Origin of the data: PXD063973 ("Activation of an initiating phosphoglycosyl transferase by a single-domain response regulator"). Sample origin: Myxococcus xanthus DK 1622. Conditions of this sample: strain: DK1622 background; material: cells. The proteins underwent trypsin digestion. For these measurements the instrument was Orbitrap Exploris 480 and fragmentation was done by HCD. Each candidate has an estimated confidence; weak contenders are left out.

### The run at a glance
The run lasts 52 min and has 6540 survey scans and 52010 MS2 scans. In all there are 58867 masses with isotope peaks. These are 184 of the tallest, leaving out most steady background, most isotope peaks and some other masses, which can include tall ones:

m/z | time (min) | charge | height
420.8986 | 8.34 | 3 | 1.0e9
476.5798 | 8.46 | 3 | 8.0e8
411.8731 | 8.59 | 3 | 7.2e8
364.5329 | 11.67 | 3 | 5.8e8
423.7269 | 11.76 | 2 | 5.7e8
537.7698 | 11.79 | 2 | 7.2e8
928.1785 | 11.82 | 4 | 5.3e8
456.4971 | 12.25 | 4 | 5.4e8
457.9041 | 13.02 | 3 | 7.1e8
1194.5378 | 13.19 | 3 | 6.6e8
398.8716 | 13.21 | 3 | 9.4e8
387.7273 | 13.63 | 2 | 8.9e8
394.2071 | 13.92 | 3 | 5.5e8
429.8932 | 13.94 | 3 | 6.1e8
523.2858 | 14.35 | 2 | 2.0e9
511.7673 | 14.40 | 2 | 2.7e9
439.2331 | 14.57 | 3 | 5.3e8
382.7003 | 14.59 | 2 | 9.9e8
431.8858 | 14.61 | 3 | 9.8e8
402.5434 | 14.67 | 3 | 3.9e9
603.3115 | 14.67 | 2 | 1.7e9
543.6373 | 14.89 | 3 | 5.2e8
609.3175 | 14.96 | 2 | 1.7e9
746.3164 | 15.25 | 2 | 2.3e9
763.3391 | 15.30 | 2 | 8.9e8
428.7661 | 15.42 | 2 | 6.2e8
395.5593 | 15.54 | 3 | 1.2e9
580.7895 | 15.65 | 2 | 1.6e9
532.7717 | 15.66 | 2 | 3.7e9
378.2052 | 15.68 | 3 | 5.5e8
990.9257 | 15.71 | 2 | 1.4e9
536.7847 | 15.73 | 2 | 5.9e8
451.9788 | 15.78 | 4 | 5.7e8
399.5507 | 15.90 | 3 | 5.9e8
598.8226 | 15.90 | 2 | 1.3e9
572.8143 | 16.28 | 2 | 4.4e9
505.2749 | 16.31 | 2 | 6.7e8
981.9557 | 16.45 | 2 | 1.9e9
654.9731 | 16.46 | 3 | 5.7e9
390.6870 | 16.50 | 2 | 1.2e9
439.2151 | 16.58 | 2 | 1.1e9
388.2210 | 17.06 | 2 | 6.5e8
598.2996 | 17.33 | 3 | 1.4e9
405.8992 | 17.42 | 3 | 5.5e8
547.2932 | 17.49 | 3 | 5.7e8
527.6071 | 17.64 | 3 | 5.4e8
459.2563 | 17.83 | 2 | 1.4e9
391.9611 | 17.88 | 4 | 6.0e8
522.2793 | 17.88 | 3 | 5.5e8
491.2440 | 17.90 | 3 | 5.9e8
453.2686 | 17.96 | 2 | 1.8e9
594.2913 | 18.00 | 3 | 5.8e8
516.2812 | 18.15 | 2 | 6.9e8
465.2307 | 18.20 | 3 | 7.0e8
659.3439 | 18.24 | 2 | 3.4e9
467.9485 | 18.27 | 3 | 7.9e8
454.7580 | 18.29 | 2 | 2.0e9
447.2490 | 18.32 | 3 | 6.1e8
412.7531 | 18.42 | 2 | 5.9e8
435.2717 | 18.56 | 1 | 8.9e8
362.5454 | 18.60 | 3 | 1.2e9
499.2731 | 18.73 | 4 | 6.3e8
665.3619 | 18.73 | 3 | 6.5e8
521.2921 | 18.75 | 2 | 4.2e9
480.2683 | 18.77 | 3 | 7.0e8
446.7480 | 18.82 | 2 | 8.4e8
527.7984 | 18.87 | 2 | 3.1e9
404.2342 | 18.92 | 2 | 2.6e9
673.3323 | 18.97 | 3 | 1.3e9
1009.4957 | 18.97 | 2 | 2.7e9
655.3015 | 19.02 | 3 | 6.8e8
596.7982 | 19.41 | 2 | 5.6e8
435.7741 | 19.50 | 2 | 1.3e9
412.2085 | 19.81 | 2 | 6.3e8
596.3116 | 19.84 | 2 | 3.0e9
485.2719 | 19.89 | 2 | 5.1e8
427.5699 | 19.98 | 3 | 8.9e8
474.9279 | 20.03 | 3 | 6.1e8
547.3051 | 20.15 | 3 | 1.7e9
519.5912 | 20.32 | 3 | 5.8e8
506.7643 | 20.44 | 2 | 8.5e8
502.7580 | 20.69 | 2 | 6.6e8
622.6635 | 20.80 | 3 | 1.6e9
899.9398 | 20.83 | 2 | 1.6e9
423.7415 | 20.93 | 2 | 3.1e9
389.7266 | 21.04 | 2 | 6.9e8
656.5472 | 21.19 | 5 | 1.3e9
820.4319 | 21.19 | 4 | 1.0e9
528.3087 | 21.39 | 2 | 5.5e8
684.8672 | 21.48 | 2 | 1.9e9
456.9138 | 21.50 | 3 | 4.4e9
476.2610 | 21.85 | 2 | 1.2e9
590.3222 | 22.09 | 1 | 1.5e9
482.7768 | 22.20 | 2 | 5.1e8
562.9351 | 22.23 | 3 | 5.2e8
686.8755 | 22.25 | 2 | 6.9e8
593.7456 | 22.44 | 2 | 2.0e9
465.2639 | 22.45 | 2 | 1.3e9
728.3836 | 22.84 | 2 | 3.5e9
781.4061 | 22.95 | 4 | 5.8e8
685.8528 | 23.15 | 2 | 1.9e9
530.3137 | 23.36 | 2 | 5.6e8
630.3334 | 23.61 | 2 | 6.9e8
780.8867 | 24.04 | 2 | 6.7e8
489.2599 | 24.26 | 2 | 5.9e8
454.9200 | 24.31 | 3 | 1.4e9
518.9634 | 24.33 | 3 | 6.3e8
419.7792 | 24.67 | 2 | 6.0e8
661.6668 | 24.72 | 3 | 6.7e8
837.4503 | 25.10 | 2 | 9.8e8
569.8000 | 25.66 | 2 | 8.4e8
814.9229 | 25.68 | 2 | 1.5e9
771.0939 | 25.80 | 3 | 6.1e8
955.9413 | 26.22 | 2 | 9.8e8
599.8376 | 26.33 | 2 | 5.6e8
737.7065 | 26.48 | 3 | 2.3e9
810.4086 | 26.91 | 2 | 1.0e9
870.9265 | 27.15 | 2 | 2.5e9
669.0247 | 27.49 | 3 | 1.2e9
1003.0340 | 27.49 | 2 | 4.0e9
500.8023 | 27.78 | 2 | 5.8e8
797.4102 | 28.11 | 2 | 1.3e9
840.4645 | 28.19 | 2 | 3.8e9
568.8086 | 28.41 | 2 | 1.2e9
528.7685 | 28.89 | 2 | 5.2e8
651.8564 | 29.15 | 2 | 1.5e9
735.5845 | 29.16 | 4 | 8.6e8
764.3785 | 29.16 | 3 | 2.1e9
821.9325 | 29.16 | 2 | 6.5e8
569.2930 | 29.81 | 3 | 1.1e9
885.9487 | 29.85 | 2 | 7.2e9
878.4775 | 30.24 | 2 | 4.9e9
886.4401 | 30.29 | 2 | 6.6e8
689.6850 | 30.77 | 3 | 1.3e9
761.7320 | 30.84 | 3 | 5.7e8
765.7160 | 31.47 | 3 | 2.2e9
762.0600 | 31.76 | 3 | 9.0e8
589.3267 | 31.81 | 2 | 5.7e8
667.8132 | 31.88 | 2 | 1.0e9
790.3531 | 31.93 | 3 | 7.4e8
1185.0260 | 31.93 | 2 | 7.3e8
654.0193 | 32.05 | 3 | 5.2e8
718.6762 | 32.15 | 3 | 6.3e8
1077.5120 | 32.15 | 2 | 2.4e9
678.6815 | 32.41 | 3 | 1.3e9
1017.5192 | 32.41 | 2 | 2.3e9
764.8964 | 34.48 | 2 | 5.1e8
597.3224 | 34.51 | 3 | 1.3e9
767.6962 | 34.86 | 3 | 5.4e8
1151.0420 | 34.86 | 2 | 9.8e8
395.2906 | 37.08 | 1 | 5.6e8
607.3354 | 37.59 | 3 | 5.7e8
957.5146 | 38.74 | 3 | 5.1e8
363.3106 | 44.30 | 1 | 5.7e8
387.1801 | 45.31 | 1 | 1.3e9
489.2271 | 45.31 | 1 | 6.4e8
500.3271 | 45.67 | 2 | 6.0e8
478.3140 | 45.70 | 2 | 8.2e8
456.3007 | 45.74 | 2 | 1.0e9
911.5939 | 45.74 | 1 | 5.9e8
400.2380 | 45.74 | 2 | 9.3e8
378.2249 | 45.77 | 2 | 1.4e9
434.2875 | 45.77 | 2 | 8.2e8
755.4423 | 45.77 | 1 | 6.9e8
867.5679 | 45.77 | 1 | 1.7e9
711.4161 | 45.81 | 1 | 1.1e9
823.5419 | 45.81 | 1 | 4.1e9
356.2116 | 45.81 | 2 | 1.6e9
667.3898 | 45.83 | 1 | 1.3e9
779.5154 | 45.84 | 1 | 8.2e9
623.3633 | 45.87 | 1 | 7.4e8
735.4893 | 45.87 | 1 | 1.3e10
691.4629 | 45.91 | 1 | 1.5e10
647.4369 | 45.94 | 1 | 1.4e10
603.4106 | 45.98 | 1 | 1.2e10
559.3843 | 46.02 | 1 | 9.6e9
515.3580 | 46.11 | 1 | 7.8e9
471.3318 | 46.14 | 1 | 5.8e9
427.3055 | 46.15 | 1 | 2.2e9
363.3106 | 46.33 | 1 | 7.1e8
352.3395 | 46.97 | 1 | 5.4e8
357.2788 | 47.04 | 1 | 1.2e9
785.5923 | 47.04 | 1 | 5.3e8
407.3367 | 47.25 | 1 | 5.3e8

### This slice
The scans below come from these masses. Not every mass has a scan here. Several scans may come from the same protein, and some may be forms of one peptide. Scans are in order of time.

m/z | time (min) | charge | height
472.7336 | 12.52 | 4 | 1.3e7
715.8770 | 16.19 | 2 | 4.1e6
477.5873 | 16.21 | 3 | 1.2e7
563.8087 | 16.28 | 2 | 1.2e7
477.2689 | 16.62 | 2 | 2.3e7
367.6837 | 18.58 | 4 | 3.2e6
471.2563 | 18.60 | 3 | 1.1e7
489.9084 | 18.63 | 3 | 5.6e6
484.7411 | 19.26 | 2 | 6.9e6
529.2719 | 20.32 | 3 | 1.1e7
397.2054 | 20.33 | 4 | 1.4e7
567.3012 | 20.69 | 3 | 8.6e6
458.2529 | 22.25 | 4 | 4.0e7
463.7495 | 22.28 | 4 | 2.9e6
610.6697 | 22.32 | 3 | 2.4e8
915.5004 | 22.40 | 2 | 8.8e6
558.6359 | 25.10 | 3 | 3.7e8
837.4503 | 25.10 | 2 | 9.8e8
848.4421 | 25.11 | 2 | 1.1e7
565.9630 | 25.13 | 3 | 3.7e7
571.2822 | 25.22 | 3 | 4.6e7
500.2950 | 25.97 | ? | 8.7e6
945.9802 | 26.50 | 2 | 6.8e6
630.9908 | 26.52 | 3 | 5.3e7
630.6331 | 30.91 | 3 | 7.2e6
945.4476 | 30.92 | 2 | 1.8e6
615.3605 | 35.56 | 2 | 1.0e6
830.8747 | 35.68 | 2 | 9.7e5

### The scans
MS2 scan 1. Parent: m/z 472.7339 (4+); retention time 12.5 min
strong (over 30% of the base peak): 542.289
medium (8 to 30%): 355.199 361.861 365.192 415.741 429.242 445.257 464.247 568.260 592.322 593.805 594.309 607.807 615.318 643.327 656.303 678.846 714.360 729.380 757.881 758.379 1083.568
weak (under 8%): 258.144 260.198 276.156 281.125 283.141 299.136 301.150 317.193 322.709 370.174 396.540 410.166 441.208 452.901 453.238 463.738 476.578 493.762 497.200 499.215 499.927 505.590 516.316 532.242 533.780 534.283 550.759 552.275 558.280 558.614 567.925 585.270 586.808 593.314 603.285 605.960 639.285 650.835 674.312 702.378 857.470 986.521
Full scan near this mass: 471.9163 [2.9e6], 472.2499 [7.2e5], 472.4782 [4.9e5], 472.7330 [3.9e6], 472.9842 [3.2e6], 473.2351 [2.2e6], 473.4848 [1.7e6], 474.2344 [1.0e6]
Plausible peptides:
  SQGTSAAAMPEKHFQAAR (99%)
Peak assignments:
258.144 → int EK
301.150 → int SAAA
317.193 → y3
355.199 → int PEK
361.861 → y9³⁺
365.192 → y6²⁺
429.242 → y7²⁺
445.257 → y4
452.901 → y12³⁺
453.238 → y12³⁺ 13C
476.578 → y13³⁺
493.762 → y8²⁺
505.590 → y14³⁺
532.242 → b6
533.780 → y9-NH3²⁺
534.283 → y9-NH3²⁺ 13C
542.289 → y9²⁺
558.280 → y16³⁺
558.614 → y16³⁺ 13C
585.270 → b7-H2O
592.322 → y5
607.807 → y10²⁺
643.327 → y11²⁺
656.303 → b8-H2O
674.312 → b8
678.846 → y12²⁺
714.360 → y13²⁺
729.380 → y6
757.881 → y14²⁺
758.379 → y14²⁺ 13C
857.470 → y7
986.521 → y8
1083.568 → y9

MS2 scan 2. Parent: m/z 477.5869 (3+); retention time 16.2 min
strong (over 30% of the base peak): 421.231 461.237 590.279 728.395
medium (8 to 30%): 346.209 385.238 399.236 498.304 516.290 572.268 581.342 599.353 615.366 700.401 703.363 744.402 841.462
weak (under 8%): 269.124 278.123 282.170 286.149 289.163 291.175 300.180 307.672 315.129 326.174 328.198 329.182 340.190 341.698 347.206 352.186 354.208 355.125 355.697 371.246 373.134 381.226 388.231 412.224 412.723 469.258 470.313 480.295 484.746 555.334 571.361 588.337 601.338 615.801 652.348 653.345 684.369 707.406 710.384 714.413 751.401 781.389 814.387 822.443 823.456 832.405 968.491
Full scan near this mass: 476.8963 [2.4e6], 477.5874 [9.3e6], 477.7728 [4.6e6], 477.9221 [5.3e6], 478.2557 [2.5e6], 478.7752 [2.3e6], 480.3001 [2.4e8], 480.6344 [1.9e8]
Plausible peptides:
  ERLVTELEN[Deamidated]QAK (99%)
Peak assignments:
269.124 → b2-NH3
286.149 → b2
291.175 → b5-H2O²⁺
300.180 → b5²⁺
315.129 → int N[Deamidated]QA
328.198 → y3-H2O
329.182 → y3-NH3
346.209 → y3
352.186 → y6²⁺
355.125 → int EN[Deamidated]Q-H2O
355.697 → b6-H2O²⁺
373.134 → int EN[Deamidated]Q
381.226 → b3-H2O
399.236 → b3
461.237 → y4
470.313 → a4
480.295 → b4-H2O
498.304 → b4
571.361 → a5
572.268 → y5-H2O
581.342 → b5-H2O
590.279 → y5
599.353 → b5
700.401 → a6
703.363 → y6
710.384 → b6-H2O
728.395 → b6
832.405 → y7

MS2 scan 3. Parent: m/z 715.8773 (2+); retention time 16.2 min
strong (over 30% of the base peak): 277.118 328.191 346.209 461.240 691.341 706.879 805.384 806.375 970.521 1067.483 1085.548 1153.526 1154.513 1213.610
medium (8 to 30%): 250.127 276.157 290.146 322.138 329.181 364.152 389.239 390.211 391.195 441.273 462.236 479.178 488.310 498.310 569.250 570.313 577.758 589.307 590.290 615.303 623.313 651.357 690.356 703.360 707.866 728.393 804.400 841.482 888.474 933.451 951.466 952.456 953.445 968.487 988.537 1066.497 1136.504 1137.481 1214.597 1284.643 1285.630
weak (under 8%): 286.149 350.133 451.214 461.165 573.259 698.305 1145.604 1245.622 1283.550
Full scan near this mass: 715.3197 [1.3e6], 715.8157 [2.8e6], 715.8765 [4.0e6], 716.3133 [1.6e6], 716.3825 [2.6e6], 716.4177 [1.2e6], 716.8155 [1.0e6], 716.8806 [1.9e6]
Same neutral mass as scan 2, in a different charge state and at about the same time. The peaks in common include that scan's b2, b4, b6, y3, y4 and y6.
Plausible peptides:
  ERLVTELEN[Deamidated]QAK (99%)
Peak assignments:
286.149 → b2
329.181 → y3-NH3
346.209 → y3
461.240 → y4
498.310 → b4
573.259 → y5-NH3
651.357 → y11²⁺
703.360 → y6
706.879 → precursor-H2O²⁺
728.393 → b6
841.482 → b7
933.451 → y8
970.521 → b8
1085.548 → b9
1145.604 → y10
1213.610 → b10
1284.643 → b11

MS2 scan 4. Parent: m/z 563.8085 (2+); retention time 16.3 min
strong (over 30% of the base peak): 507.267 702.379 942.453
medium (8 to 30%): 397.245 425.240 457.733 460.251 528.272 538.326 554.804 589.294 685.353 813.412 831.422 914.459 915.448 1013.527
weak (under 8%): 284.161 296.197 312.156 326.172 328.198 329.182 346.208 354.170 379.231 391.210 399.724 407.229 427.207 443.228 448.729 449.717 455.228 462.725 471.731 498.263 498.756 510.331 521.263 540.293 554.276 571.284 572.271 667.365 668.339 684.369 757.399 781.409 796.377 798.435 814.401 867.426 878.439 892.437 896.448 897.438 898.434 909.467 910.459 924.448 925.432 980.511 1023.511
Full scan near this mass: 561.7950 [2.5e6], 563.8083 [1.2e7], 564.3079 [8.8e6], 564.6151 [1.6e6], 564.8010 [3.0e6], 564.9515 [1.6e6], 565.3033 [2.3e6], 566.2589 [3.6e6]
Compared with scan 3, the neutral mass is about 304.14 Da lighter. The peaks in common include that scan's y3. Shifted by that mass: that scan's b9 to 781.409 (b7 here), b10 to 909.467 (b8 here), b11 to 980.511 (b9 here).
Plausible peptides:
  LVT[Dehydrated]ELENQAK (90%)
Peak assignments:
296.197 → b3
312.156 → int VT[Dehydrated]E
326.172 → int T[Dehydrated]EL
328.198 → y3-H2O
329.182 → y3-NH3
346.208 → y3
397.245 → a4
407.229 → b4-H2O
425.240 → b4
443.228 → y4-NH3
448.729 → y8-H2O²⁺
457.733 → y8²⁺
460.251 → y4
498.263 → y9-H2O²⁺
498.756 → y9-NH3²⁺
507.267 → y9²⁺
510.331 → a5
538.326 → b5
554.804 → precursor-H2O²⁺
571.284 → y5-H2O
572.271 → y5-NH3
589.294 → y5
667.365 → b6
684.369 → y6-H2O
685.353 → y6-NH3
702.379 → y6
781.409 → b7
813.412 → y7-H2O
814.401 → y7-NH3
831.422 → y7
892.437 → b8-NH3
896.448 → y8-H2O
897.438 → y8-NH3
909.467 → b8
914.459 → y8
980.511 → b9
1013.527 → y9

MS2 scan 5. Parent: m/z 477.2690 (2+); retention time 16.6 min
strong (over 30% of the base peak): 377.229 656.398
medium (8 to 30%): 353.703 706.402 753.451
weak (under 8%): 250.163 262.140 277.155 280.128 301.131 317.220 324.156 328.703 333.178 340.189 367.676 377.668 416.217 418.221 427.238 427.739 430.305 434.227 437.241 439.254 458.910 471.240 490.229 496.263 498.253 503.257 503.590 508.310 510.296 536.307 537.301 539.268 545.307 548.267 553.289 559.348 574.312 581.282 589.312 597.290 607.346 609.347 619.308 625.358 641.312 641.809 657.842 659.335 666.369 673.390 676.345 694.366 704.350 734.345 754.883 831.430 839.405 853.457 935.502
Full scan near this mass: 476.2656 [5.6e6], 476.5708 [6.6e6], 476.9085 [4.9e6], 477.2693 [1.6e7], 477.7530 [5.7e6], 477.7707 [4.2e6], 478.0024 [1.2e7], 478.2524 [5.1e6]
Plausible peptides:
  EAPPELVAK (99%)
Peak assignments:
280.128 → b3-H2O
317.220 → y3
324.156 → int PPE
328.703 → y6²⁺
340.189 → int PEL
377.229 → y7²⁺
430.305 → y4
437.241 → int PPEL
439.254 → int PELV
510.296 → int PELVA
536.307 → int PPELV
559.348 → y5
607.346 → int PPELVA
619.308 → b6-H2O
656.398 → y6
753.451 → y7

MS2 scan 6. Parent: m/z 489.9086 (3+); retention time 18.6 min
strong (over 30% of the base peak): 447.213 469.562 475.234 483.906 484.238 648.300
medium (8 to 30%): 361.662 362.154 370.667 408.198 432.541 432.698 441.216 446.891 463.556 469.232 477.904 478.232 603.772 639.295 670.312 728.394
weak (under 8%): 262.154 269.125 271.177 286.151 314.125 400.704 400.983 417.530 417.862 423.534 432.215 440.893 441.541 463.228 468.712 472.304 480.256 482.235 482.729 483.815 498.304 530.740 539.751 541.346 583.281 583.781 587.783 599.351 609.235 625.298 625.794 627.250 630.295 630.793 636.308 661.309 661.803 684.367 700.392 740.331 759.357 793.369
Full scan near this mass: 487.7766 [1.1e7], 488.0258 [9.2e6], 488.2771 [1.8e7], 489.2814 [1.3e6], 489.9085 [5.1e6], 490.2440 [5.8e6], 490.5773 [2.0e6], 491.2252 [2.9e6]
Compared with scan 3, this peptide measures about 36.96 Da heavier. Recurring here: scan 3's b2, b4 and b6. Shifted by that mass: that scan's y6 to 740.331.
Plausible peptides:
  ERLVTELENQAK + a calcium ion in place of two protons (+37.947 Da) (site open) (90%)
Peak assignments:
269.125 → b2-NH3
286.151 → b2
314.125 → y5²⁺
361.662 → y6-H2O²⁺
362.154 → y6-NH3²⁺
370.667 → y6²⁺
483.906 → precursor-H2O³⁺
484.238 → precursor-NH3³⁺
498.304 → b4
583.281 → y10-NH3²⁺
583.781 → y10-NH3²⁺ 13C
599.351 → b5
609.235 → y5-H2O
625.794 → b10²⁺
627.250 → y5
661.309 → b11²⁺
728.394 → b6
740.331 → y6

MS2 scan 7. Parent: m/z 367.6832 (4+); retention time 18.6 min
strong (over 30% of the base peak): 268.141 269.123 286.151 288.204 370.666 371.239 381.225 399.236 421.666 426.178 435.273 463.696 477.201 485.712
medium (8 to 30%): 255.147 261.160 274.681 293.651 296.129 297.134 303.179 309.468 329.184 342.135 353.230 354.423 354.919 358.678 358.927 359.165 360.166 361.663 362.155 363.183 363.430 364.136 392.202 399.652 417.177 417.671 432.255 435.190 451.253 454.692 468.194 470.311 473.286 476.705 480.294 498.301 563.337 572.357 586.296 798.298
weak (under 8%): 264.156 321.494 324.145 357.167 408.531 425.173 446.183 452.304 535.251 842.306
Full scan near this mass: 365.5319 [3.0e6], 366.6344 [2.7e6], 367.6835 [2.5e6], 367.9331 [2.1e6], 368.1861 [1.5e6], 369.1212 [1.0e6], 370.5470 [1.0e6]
Plausible peptides:
  ERLVTELENQAK with a calcium ion in place of two protons (+37.947 Da); the site is not settled (40%)
Peak assignments:
268.141 → b2-H2O
269.123 → b2-NH3
286.151 → b2
329.184 → y3-NH3
361.663 → y6-H2O²⁺
362.155 → y6-NH3²⁺
363.183 → precursor-H2O⁴⁺
363.430 → precursor-NH3⁴⁺
370.666 → y6²⁺
371.239 → a3
381.225 → b3-H2O
399.236 → b3
426.178 → y7-H2O²⁺
435.190 → y7²⁺
470.311 → a4
476.705 → y8-H2O²⁺
477.201 → y8-NH3²⁺
480.294 → b4-H2O
485.712 → y8²⁺
498.301 → b4
535.251 → y9²⁺

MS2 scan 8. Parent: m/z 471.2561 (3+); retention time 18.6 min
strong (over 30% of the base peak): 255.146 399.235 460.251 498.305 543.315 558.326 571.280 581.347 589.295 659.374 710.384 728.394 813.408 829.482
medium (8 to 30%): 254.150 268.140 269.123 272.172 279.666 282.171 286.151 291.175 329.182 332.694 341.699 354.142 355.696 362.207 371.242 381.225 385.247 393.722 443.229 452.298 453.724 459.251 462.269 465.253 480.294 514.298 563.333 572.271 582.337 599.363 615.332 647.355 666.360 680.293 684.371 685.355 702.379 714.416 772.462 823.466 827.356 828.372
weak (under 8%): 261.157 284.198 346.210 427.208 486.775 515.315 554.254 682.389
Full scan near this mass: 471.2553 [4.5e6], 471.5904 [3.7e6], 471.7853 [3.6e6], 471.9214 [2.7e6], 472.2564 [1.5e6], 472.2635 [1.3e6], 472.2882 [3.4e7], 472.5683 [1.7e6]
Relative to scan 4, the neutral mass is about 285.14 Da heavier. Shared peaks include scan 4's y3, y4, y5 and y6. Moved by the same mass: scan 4's b3 to 581.347 (b5 here), b4 to 710.384 (b6 here), b5 to 823.466 (b7 here).
Plausible peptides:
  ERLVT[Dehydrated]ELENQAK (80%)
  ERLVTE[Dehydrated]LENQAK (5%)
Localization is not certain.
Peak assignments (best match):
268.140 → b2-H2O
269.123 → b2-NH3
282.171 → b5-H2O²⁺
286.151 → b2
291.175 → b5²⁺
329.182 → y3-NH3
346.210 → y3
355.696 → b6²⁺
371.242 → a3
381.225 → b3-H2O
399.235 → b3
443.229 → y4-NH3
452.298 → int RLVT[Dehydrated]
460.251 → y4
465.253 → precursor-H2O³⁺
480.294 → b4-H2O
498.305 → b4
563.333 → b5-H2O
571.280 → y5-H2O
572.271 → y5-NH3
581.347 → b5
589.295 → y5
682.389 → a6
684.371 → y6-H2O
685.355 → y6-NH3
702.379 → y6
710.384 → b6
813.408 → y7-H2O
823.466 → b7

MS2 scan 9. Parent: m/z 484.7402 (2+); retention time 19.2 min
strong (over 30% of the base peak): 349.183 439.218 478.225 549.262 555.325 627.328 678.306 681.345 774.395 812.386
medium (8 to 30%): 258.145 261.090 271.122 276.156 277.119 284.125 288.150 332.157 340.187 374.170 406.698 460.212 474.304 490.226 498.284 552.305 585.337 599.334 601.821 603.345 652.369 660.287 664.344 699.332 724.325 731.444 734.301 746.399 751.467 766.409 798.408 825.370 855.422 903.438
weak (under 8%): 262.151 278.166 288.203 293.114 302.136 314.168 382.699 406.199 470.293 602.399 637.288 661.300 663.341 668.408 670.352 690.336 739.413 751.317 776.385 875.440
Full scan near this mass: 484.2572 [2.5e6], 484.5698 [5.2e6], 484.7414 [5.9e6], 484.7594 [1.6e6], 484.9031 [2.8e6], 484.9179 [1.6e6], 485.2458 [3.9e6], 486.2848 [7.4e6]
Plausible peptides:
  GVMEIYEK (99%)
Peak assignments:
258.145 → y2-H2O
276.156 → y2
406.199 → int EIY
406.698 → y6²⁺
439.218 → y3
552.305 → y4
663.341 → y5-H2O
681.345 → y5
812.386 → y6

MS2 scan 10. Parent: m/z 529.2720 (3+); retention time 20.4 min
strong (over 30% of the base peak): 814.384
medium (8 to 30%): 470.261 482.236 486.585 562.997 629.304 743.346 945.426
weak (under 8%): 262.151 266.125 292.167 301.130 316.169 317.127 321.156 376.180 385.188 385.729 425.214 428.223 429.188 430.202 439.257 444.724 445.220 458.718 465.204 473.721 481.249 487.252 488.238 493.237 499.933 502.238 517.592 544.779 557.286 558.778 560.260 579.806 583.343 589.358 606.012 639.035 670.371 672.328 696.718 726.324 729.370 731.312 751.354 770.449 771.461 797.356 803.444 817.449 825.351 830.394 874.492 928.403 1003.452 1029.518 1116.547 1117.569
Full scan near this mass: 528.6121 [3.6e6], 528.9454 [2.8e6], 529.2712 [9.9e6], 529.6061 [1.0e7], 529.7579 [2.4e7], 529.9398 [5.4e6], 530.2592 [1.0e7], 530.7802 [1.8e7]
Plausible peptides:
  GAHYKPDFSLPEPK (99%)
Peak assignments:
266.125 → b3
376.180 → b7-H2O²⁺
385.188 → b7²⁺
429.188 → b4
458.718 → b8²⁺
470.261 → y4
486.585 → y12³⁺
493.237 → b9-H2O²⁺
502.238 → b9²⁺
557.286 → b5
558.778 → b10²⁺
583.343 → y5
670.371 → y6
729.370 → y12²⁺
751.354 → b7-H2O
817.449 → y7
1003.452 → b9
1029.518 → y9
1116.547 → b10

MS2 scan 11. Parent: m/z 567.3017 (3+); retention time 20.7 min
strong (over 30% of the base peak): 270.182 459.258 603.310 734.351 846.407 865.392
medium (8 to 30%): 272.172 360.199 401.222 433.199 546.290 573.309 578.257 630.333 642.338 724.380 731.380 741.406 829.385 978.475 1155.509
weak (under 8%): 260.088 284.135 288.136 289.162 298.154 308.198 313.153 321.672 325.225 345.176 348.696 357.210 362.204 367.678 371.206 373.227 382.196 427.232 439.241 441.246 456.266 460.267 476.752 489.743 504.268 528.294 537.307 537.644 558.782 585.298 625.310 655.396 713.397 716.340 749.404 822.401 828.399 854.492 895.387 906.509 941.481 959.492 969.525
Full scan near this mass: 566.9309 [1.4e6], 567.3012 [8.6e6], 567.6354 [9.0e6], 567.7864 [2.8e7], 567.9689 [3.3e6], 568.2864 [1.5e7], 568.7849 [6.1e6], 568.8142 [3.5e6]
Plausible peptides:
  WKNVNVLDTGNVANR (99%)
Peak assignments:
289.162 → y2
298.154 → b2-NH3
321.672 → b5²⁺
360.199 → y3
362.204 → b6-H2O²⁺
371.206 → b6²⁺
427.232 → int NVNV
476.752 → b8-NH3²⁺
528.294 → b4
573.309 → y5
625.310 → b5-NH3
630.333 → y6
642.338 → b5
724.380 → b6-NH3
731.380 → y7
741.406 → b6
828.399 → y8-H2O
829.385 → y8-NH3
846.407 → y8
854.492 → b7
941.481 → y9-H2O
959.492 → y9
969.525 → b8
Probable second peptide in the scan: GVLMMGSPGTGK, 2+, precursor 567.79. Ions: b3 270.182, b4 401.222, y5 459.258, y6 546.290, y7 603.310, y8 734.351, y9 865.392, y10 978.475

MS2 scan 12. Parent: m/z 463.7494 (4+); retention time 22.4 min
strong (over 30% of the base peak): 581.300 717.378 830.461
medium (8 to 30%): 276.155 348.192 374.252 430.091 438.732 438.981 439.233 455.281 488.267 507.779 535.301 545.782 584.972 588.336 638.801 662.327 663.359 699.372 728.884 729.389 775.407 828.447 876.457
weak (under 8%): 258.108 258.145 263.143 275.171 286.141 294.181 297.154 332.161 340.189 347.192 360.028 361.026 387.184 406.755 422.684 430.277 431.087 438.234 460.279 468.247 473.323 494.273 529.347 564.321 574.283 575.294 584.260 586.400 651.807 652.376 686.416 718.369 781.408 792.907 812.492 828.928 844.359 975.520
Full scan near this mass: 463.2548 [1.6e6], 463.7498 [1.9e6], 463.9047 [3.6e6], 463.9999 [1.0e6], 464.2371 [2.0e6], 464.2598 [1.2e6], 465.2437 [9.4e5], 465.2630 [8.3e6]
Plausible peptides:
  VPAQMPPEAPPELVAKR plus a sodium ion in place of a proton (+21.982 Da), site not determined (90%)
Peak assignments:
374.252 → y3
406.755 → y7²⁺
438.981 → y16⁴⁺
439.233 → y16⁴⁺ 13C
455.281 → y8²⁺
473.323 → y4
584.972 → y16³⁺
586.400 → y5
663.359 → y12²⁺
728.884 → y13²⁺
729.389 → y13²⁺ 13C
792.907 → y14²⁺
812.492 → y7
828.447 → y15²⁺

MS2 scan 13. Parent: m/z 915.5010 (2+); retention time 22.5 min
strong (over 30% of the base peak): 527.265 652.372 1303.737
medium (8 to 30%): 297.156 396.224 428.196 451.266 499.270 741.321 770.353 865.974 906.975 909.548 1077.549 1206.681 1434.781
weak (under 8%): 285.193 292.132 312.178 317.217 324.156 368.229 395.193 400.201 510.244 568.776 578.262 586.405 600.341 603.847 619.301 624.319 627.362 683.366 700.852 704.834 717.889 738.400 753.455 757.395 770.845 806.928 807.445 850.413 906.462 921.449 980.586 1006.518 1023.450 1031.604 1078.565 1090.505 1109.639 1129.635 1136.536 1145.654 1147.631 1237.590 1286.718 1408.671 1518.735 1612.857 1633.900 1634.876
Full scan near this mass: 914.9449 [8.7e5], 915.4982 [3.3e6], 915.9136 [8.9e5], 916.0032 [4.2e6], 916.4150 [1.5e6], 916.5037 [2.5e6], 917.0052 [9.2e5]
Against scan 12, the neutral mass is about 21.98 Da lighter. The peaks in common include scan 12's y5. Shifted by that mass, divided by the ion's charge: scan 12's y12²⁺ to 652.372, y13²⁺ to 717.889.
Plausible peptides:
  VPAQMPPEAPPELVAKR (99%)
Peak assignments:
297.156 → int PAQ
324.156 → int PPE
368.229 → a4
395.193 → int PPEA
396.224 → b4
428.196 → int PAQM
499.270 → a5
510.244 → b5-NH3
527.265 → b5
586.405 → y5
603.847 → y11²⁺
624.319 → b6
652.372 → y12²⁺
717.889 → y13²⁺
850.413 → b8
865.974 → y16²⁺
909.548 → y8
921.449 → b9
980.586 → y9
1109.639 → y10
1206.681 → y11
1286.718 → y12-NH3
1303.737 → y12
1434.781 → y13

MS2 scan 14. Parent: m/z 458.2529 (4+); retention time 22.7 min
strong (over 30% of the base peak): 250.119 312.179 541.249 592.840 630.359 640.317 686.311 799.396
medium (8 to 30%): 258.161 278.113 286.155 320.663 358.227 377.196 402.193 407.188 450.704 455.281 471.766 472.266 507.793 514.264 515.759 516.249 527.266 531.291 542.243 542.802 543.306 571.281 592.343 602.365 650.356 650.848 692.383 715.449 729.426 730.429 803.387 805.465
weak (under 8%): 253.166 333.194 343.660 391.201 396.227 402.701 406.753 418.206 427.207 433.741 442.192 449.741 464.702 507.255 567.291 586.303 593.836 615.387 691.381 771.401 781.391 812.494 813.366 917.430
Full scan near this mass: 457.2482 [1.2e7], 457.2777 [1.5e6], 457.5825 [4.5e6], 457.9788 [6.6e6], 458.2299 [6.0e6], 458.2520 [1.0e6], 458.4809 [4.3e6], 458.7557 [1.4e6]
Compared with scan 12, the neutral mass is about 21.99 Da lighter. Recurring here: scan 12's y7, y7²⁺ and y8²⁺.
Plausible peptides:
  VPAQMPPEAPPELVAKR (90%)
Peak assignments:
358.227 → y6²⁺
396.227 → b4
406.753 → y7²⁺
455.281 → y8²⁺
527.266 → b5
715.449 → y6
812.494 → y7
Probable second peptide in the scan: LREDGDLLNYVNDHR, 4+, precursor 457.98. Ions: y2 312.179, y3 427.207, b4 514.264, y4 541.249, b5 571.281, y5 640.317, b6 686.311, b7 799.396, y7 917.430

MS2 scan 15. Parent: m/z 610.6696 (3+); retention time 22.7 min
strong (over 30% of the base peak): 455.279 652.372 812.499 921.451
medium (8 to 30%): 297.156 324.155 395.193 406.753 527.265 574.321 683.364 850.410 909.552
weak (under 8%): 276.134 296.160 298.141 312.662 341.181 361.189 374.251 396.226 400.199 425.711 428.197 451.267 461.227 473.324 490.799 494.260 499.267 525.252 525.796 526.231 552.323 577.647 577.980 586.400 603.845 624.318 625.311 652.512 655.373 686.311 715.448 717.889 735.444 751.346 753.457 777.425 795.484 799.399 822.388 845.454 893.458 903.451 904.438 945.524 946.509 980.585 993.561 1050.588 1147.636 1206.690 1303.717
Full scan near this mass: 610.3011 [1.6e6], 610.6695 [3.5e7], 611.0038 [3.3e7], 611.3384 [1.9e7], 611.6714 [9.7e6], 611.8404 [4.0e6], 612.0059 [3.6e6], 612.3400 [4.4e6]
Same neutral mass as scan 13, in a different charge state and at about the same time. The peaks in common include scan 13's b9, y5, y8, y9, y11, y11²⁺, y12²⁺ and y13²⁺.
Plausible peptides:
  VPAQMPPEAPPELVAKR (95%)
Peak assignments:
297.156 → int PAQ
298.141 → int PEA
324.155 → int PPE
374.251 → y3
395.193 → int PPEA
396.226 → b4
406.753 → y7²⁺
428.197 → int PAQM
455.279 → y8²⁺
473.324 → y4
490.799 → y9²⁺
499.267 → a5
525.252 → int PAQMP
527.265 → b5
577.647 → y16³⁺
577.980 → y16³⁺ 13C
586.400 → y5
603.845 → y11²⁺
624.318 → b6
652.372 → y12²⁺
715.448 → y6
717.889 → y13²⁺
812.499 → y7
850.410 → b8
893.458 → a9
909.552 → y8
921.451 → b9
980.585 → y9
1206.690 → y11

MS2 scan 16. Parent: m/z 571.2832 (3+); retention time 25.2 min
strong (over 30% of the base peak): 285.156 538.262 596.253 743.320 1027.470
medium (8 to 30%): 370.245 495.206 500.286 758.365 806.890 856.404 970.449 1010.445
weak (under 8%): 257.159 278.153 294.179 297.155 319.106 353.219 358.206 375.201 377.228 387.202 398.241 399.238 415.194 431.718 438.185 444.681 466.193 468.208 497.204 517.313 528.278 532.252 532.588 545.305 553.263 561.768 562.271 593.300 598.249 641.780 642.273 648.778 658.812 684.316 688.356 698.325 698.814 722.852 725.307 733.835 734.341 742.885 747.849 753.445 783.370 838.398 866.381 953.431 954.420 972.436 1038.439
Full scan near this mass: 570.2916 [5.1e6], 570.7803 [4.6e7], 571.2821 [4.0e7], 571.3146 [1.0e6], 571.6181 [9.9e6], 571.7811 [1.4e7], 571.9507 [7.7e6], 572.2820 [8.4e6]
Plausible peptides:
  VPAQMPPEAPPELVAK and a calcium ion in place of two protons (+37.947 Da), position not fixed by the fragments (40%)
Peak assignments:
377.228 → y7²⁺
538.262 → y15³⁺
593.300 → y11²⁺
658.812 → y12²⁺
722.852 → y13²⁺
753.445 → y7
758.365 → y14²⁺
806.890 → y15²⁺
1038.439 → b10-H2O

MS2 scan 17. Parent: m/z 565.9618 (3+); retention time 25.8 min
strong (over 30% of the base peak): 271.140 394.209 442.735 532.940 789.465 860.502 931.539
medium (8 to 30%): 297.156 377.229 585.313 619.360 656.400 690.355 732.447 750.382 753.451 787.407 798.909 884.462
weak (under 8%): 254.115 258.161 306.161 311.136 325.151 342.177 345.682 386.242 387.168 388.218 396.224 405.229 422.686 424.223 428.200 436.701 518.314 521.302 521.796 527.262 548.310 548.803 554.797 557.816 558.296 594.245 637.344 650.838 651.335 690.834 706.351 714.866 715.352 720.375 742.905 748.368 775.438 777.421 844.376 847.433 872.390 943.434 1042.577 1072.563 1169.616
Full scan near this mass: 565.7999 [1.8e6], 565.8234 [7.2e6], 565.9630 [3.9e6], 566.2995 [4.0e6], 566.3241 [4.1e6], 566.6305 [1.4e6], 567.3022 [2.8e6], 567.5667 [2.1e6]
Compared with scan 12, this peptide measures about 156.10 Da lighter. Moved by the same mass, divided by the ion's charge: that scan's y7 to 656.400 (y6 here), y8²⁺ to 377.229 (y7²⁺ here), y12²⁺ to 585.313 (y11²⁺ here), y13²⁺ to 650.838 (y12²⁺ here), y14²⁺ to 714.866 (y13²⁺ here).
Plausible peptides:
  VPAQMPPEAPPELVAK and a sodium ion in place of a proton (+21.982 Da), position not fixed by the fragments (90%)
Peak assignments:
377.229 → y7²⁺
396.224 → b4
527.262 → b5
532.940 → y15³⁺
585.313 → y11²⁺
650.838 → y12²⁺
651.335 → y12²⁺ 13C
656.400 → y6
706.351 → y13-NH3²⁺
714.866 → y13²⁺
750.382 → y14²⁺
753.451 → y7
798.909 → y15²⁺
872.390 → b8
943.434 → b9
1072.563 → y10
1169.616 → y11

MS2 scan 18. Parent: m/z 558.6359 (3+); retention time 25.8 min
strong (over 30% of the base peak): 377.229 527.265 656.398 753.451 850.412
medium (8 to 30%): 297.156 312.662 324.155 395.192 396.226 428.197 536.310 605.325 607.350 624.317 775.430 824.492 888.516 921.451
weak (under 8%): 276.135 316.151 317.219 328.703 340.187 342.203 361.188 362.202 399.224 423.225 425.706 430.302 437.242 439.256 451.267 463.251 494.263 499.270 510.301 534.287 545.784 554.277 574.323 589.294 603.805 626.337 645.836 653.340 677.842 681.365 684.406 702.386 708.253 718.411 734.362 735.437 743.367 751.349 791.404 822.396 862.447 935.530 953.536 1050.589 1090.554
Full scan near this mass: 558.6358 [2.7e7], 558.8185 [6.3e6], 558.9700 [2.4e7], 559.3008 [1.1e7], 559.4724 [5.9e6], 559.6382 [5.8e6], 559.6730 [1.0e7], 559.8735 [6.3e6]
Against scan 17, this peptide measures about 21.98 Da lighter. Shared peaks include that scan's b4, b5, y6, y7 and y7²⁺. Moved by the same mass, divided by the ion's charge: that scan's b8 to 850.412, b9 to 921.451, y10 to 1050.589, y11²⁺ to 574.323.
Plausible peptides:
  VPAQMPPEAPPELVAK (98%)
Peak assignments:
297.156 → int PAQ
317.219 → y3
324.155 → int PPE
328.703 → y6²⁺
340.187 → int PEL
342.203 → int ELV
377.229 → y7²⁺
395.192 → int PPEA
396.226 → b4
428.197 → int PAQM
430.302 → y4
437.242 → int PPEL
439.256 → int PELV
499.270 → a5
527.265 → b5
536.310 → int PPELV
574.323 → y11²⁺
589.294 → int PPEAPP
624.317 → b6
656.398 → y6
735.437 → y7-H2O
753.451 → y7
824.492 → y8
850.412 → b8
921.451 → b9
953.536 → y9
1050.589 → y10

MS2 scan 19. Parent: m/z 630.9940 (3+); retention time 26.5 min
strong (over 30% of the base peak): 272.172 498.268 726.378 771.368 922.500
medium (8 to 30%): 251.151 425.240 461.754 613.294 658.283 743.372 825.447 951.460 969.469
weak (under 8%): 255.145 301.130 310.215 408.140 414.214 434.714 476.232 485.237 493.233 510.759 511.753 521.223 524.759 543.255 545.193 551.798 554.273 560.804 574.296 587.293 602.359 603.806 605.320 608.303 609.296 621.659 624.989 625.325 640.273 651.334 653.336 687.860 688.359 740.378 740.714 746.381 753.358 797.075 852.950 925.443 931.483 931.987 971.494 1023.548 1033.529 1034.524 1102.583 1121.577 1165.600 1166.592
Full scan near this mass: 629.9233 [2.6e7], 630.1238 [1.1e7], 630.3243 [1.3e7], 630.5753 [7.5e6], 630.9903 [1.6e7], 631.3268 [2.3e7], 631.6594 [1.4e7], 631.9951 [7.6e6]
Plausible peptides:
  IHYEDIPTPVLDPEPR (99%)
Peak assignments:
251.151 → b2
255.145 → y2-NH3
272.172 → y2
301.130 → int HY
310.215 → int PVL
408.140 → int YED
414.214 → b3
425.240 → int PVLD
434.714 → b7²⁺
461.754 → y8²⁺
476.232 → b8-H2O²⁺
485.237 → b8²⁺
498.268 → y4
521.223 → int YEDI
524.759 → b9-H2O²⁺
543.255 → b4
551.798 → y10-H2O²⁺
560.804 → y10²⁺
574.296 → b10-H2O²⁺
613.294 → y5
624.989 → precursor-H2O³⁺
625.325 → precursor-H2O³⁺ 13C
640.273 → b5-H2O
651.334 → int PVLDPE
658.283 → b5
726.378 → y6
743.372 → a6
753.358 → b6-H2O
771.368 → b6
825.447 → y7
922.500 → y8
951.460 → b8-H2O
969.469 → b8
1023.548 → y9
1102.583 → y10-H2O
1165.600 → b10

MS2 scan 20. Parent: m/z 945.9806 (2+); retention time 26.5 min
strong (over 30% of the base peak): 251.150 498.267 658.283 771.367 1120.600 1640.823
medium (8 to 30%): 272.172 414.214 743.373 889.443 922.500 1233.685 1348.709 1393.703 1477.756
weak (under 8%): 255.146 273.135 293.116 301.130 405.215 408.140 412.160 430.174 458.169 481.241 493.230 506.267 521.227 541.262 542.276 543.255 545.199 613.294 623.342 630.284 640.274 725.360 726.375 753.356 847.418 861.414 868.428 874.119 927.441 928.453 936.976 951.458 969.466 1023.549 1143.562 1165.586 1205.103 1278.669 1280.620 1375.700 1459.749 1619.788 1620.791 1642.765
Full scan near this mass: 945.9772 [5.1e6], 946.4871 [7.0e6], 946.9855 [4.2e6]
The same neutral mass as scan 19, in a different charge state and at about the same time. Recurring here: that scan's b8, b10, y2, y4, y5, y6, y8 and y9.
Plausible peptides:
  IHYEDIPTPVLDPEPR (99%)
Peak assignments:
251.150 → b2
255.146 → y2-NH3
272.172 → y2
273.135 → int HY-CO
293.116 → int YE
301.130 → int HY
408.140 → int YED
412.160 → int HYE-H2O
414.214 → b3
430.174 → int HYE
481.241 → y4-NH3
498.267 → y4
521.227 → int YEDI
543.255 → b4
545.199 → int HYED
613.294 → y5
623.342 → int PTPVLD
630.284 → a5
640.274 → b5-H2O
658.283 → b5
726.375 → y6
743.373 → a6
753.356 → b6-H2O
771.367 → b6
868.428 → b7
889.443 → y15²⁺
922.500 → y8
936.976 → precursor-H2O²⁺
951.458 → b8-H2O
969.466 → b8
1023.549 → y9
1120.600 → y10
1165.586 → b10
1233.685 → y11
1278.669 → b11
1348.709 → y12
1375.700 → b12-H2O
1393.703 → b12
1459.749 → y13-H2O
1477.756 → y13
1619.788 → b14
1620.791 → b14 13C
1640.823 → y14

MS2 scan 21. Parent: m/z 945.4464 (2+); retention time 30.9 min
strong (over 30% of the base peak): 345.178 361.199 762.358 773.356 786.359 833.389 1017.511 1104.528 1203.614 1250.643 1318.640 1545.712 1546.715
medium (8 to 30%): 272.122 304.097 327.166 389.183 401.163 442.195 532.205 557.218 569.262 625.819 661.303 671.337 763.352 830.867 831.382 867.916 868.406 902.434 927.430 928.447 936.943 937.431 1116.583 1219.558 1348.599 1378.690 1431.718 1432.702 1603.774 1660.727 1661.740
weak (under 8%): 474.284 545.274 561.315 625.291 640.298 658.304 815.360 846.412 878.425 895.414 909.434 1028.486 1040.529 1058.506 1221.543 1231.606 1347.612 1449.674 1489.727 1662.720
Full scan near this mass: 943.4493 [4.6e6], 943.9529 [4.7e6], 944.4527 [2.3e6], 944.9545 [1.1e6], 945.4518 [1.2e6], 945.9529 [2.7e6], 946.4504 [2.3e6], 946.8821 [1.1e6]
Plausible peptides:
  TKDPTQDPEWMSLWR (99%)
Peak assignments:
327.166 → b3-H2O
345.178 → b3
361.199 → y2
442.195 → int DPTQ
474.284 → y3
561.315 → y4
671.337 → b6
773.356 → y12²⁺
786.359 → b7
830.867 → y13²⁺
878.425 → y6
936.943 → precursor-NH3²⁺
1104.528 → y8
1219.558 → y9
1347.612 → y10
1545.712 → y12
1546.715 → y12 13C
1660.727 → y13
1661.740 → y13 13C

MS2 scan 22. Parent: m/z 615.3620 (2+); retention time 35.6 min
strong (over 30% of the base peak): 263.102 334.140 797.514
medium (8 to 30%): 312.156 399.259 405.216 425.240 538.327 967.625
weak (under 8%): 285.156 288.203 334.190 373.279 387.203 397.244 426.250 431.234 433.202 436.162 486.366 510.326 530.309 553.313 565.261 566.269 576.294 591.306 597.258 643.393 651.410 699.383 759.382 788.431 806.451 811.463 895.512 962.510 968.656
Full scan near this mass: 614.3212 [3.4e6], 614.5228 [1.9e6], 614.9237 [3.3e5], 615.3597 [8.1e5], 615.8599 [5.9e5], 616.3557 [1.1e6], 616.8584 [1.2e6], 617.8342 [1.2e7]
Plausible peptides:
  FDAVPVDIILK (99%)
Peak assignments:
263.102 → b2
312.156 → int PVD
334.140 → b3
373.279 → y3
399.259 → y7²⁺
405.216 → a4
425.240 → int PVDI
433.202 → b4
486.366 → y4
538.327 → int PVDII
651.410 → int PVDIIL
797.514 → y7
967.625 → y9

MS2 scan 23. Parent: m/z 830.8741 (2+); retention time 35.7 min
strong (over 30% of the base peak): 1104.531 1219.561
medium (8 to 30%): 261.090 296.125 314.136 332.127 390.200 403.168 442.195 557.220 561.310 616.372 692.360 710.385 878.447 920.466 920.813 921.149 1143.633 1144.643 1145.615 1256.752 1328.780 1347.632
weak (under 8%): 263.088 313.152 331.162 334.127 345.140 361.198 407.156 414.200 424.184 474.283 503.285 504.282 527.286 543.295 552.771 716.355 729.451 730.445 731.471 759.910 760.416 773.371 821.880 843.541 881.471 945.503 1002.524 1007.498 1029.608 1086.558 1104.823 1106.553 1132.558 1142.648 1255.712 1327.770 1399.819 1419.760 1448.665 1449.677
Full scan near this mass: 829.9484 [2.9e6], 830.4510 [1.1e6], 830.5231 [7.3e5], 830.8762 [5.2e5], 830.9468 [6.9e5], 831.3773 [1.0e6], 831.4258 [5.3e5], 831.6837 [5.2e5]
Relative to scan 21, this peptide measures about 229.14 Da lighter. Shared peaks include that scan's y2, y3, y4, y8, y9, y10 and y12²⁺. Shifted by that mass: that scan's b6 to 442.195 (b4 here), b7 to 557.220 (b5 here).
Plausible peptides:
  DPTQDPEWMSLWR (99%)
Peak assignments:
296.125 → b3-H2O
314.136 → b3
345.140 → int TQD
361.198 → y2
414.200 → a4
424.184 → b4-H2O
442.195 → b4
474.283 → y3
543.295 → y4-H2O
552.771 → y8²⁺
557.220 → b5
561.310 → y4
692.360 → y5
773.371 → y12²⁺
821.880 → precursor-H2O²⁺
878.447 → y6
1104.531 → y8
1219.561 → y9
1347.632 → y10
1448.665 → y11
1449.677 → y11 13C
Probable second peptide in the scan: MEAALNDALILINEK, 2+, precursor 829.45. Ions: b2 261.090, b3 332.127, y3 390.200, b4 403.168, y4 503.285, y5 616.372, y6 729.451, y10 1142.648

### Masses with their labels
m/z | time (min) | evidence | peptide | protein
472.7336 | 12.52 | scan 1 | SQGTSAAAMPEKHFQAAR | sdhA
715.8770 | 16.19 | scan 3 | ERLVTELEN[Deamidated]QAK | Uncharacterized protein (Q1D9J9)
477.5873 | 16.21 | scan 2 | ERLVTELEN[Deamidated]QAK | Uncharacterized protein (Q1D9J9)
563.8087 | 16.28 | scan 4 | LVT[Dehydrated]ELENQAK | Uncharacterized protein (Q1D9J9)
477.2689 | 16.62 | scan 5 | EAPPELVAK | Uncharacterized protein (Q1D9J9)
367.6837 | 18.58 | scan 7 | ERLVTELENQAK, carrying a calcium ion in place of two protons (+37.947 Da) at an undetermined site (only a guess) | Uncharacterized protein (Q1D9J9), if the peptide is right
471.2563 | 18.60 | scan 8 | ERLVT[Dehydrated]ELENQAK (site uncertain) | Uncharacterized protein (Q1D9J9)
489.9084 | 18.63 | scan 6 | ERLVTELENQAK with a calcium ion in place of two protons (+37.947 Da) (unlocalised) | Uncharacterized protein (Q1D9J9)
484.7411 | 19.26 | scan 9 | GVMEIYEK | sdhA
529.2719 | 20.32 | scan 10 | GAHYKPDFSLPEPK | sdhA
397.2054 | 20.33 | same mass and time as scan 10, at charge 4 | GAHYKPDFSLPEPK | sdhA
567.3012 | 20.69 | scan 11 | WKNVNVLDTGNVANR | sdhA
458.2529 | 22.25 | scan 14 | VPAQMPPEAPPELVAKR | Uncharacterized protein (Q1D9J9)
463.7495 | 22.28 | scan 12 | VPAQMPPEAPPELVAKR with a sodium ion in place of a proton (+21.982 Da); the site is not settled | Uncharacterized protein (Q1D9J9)
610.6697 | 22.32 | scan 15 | VPAQMPPEAPPELVAKR | Uncharacterized protein (Q1D9J9)
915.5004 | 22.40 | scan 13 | VPAQMPPEAPPELVAKR | Uncharacterized protein (Q1D9J9)
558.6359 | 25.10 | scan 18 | VPAQMPPEAPPELVAK | Uncharacterized protein (Q1D9J9)
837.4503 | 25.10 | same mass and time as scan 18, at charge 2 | VPAQMPPEAPPELVAK | Uncharacterized protein (Q1D9J9)
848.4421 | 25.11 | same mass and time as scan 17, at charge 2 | VPAQMPPEAPPELVAK + a sodium ion in place of a proton (+21.982 Da) (site open) | Uncharacterized protein (Q1D9J9)
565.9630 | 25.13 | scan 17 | VPAQMPPEAPPELVAK with a sodium ion in place of a proton (+21.982 Da) (unlocalised) | Uncharacterized protein (Q1D9J9)
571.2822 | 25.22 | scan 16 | VPAQMPPEAPPELVAK and a calcium ion in place of two protons (+37.947 Da), position not fixed by the fragments (only a guess) | Uncharacterized protein (Q1D9J9), if the peptide is right
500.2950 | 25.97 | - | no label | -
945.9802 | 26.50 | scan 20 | IHYEDIPTPVLDPEPR | sdhA
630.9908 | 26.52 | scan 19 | IHYEDIPTPVLDPEPR | sdhA
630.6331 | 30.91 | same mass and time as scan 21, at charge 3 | TKDPTQDPEWMSLWR | sdhA
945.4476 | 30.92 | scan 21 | TKDPTQDPEWMSLWR | sdhA
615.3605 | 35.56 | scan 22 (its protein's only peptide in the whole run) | FDAVPVDIILK | AB hydrolase-1 domain-containing protein (Q1D8V0) (rests on one peptide)
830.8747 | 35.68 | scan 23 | DPTQDPEWMSLWR | sdhA

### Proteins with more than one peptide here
- Scans 1, 9, 10, 11, 19, 20, 21 and 23: 7 peptides of succinate dehydrogenase (sdhA, Q1D6J1). These scans cover residues 341-348, 441-458, 515-529, 559-587 and 608-623 of its 626 residues.
- Scans 2, 3, 4, 5, 6, 8, 12, 13, 14, 15, 17 and 18: 5 peptides of Uncharacterized protein (MXAN_2454, Q1D9J9). These scans cover residues 10-38 of its 193 residues. Scans 7 and 16 may belong here too.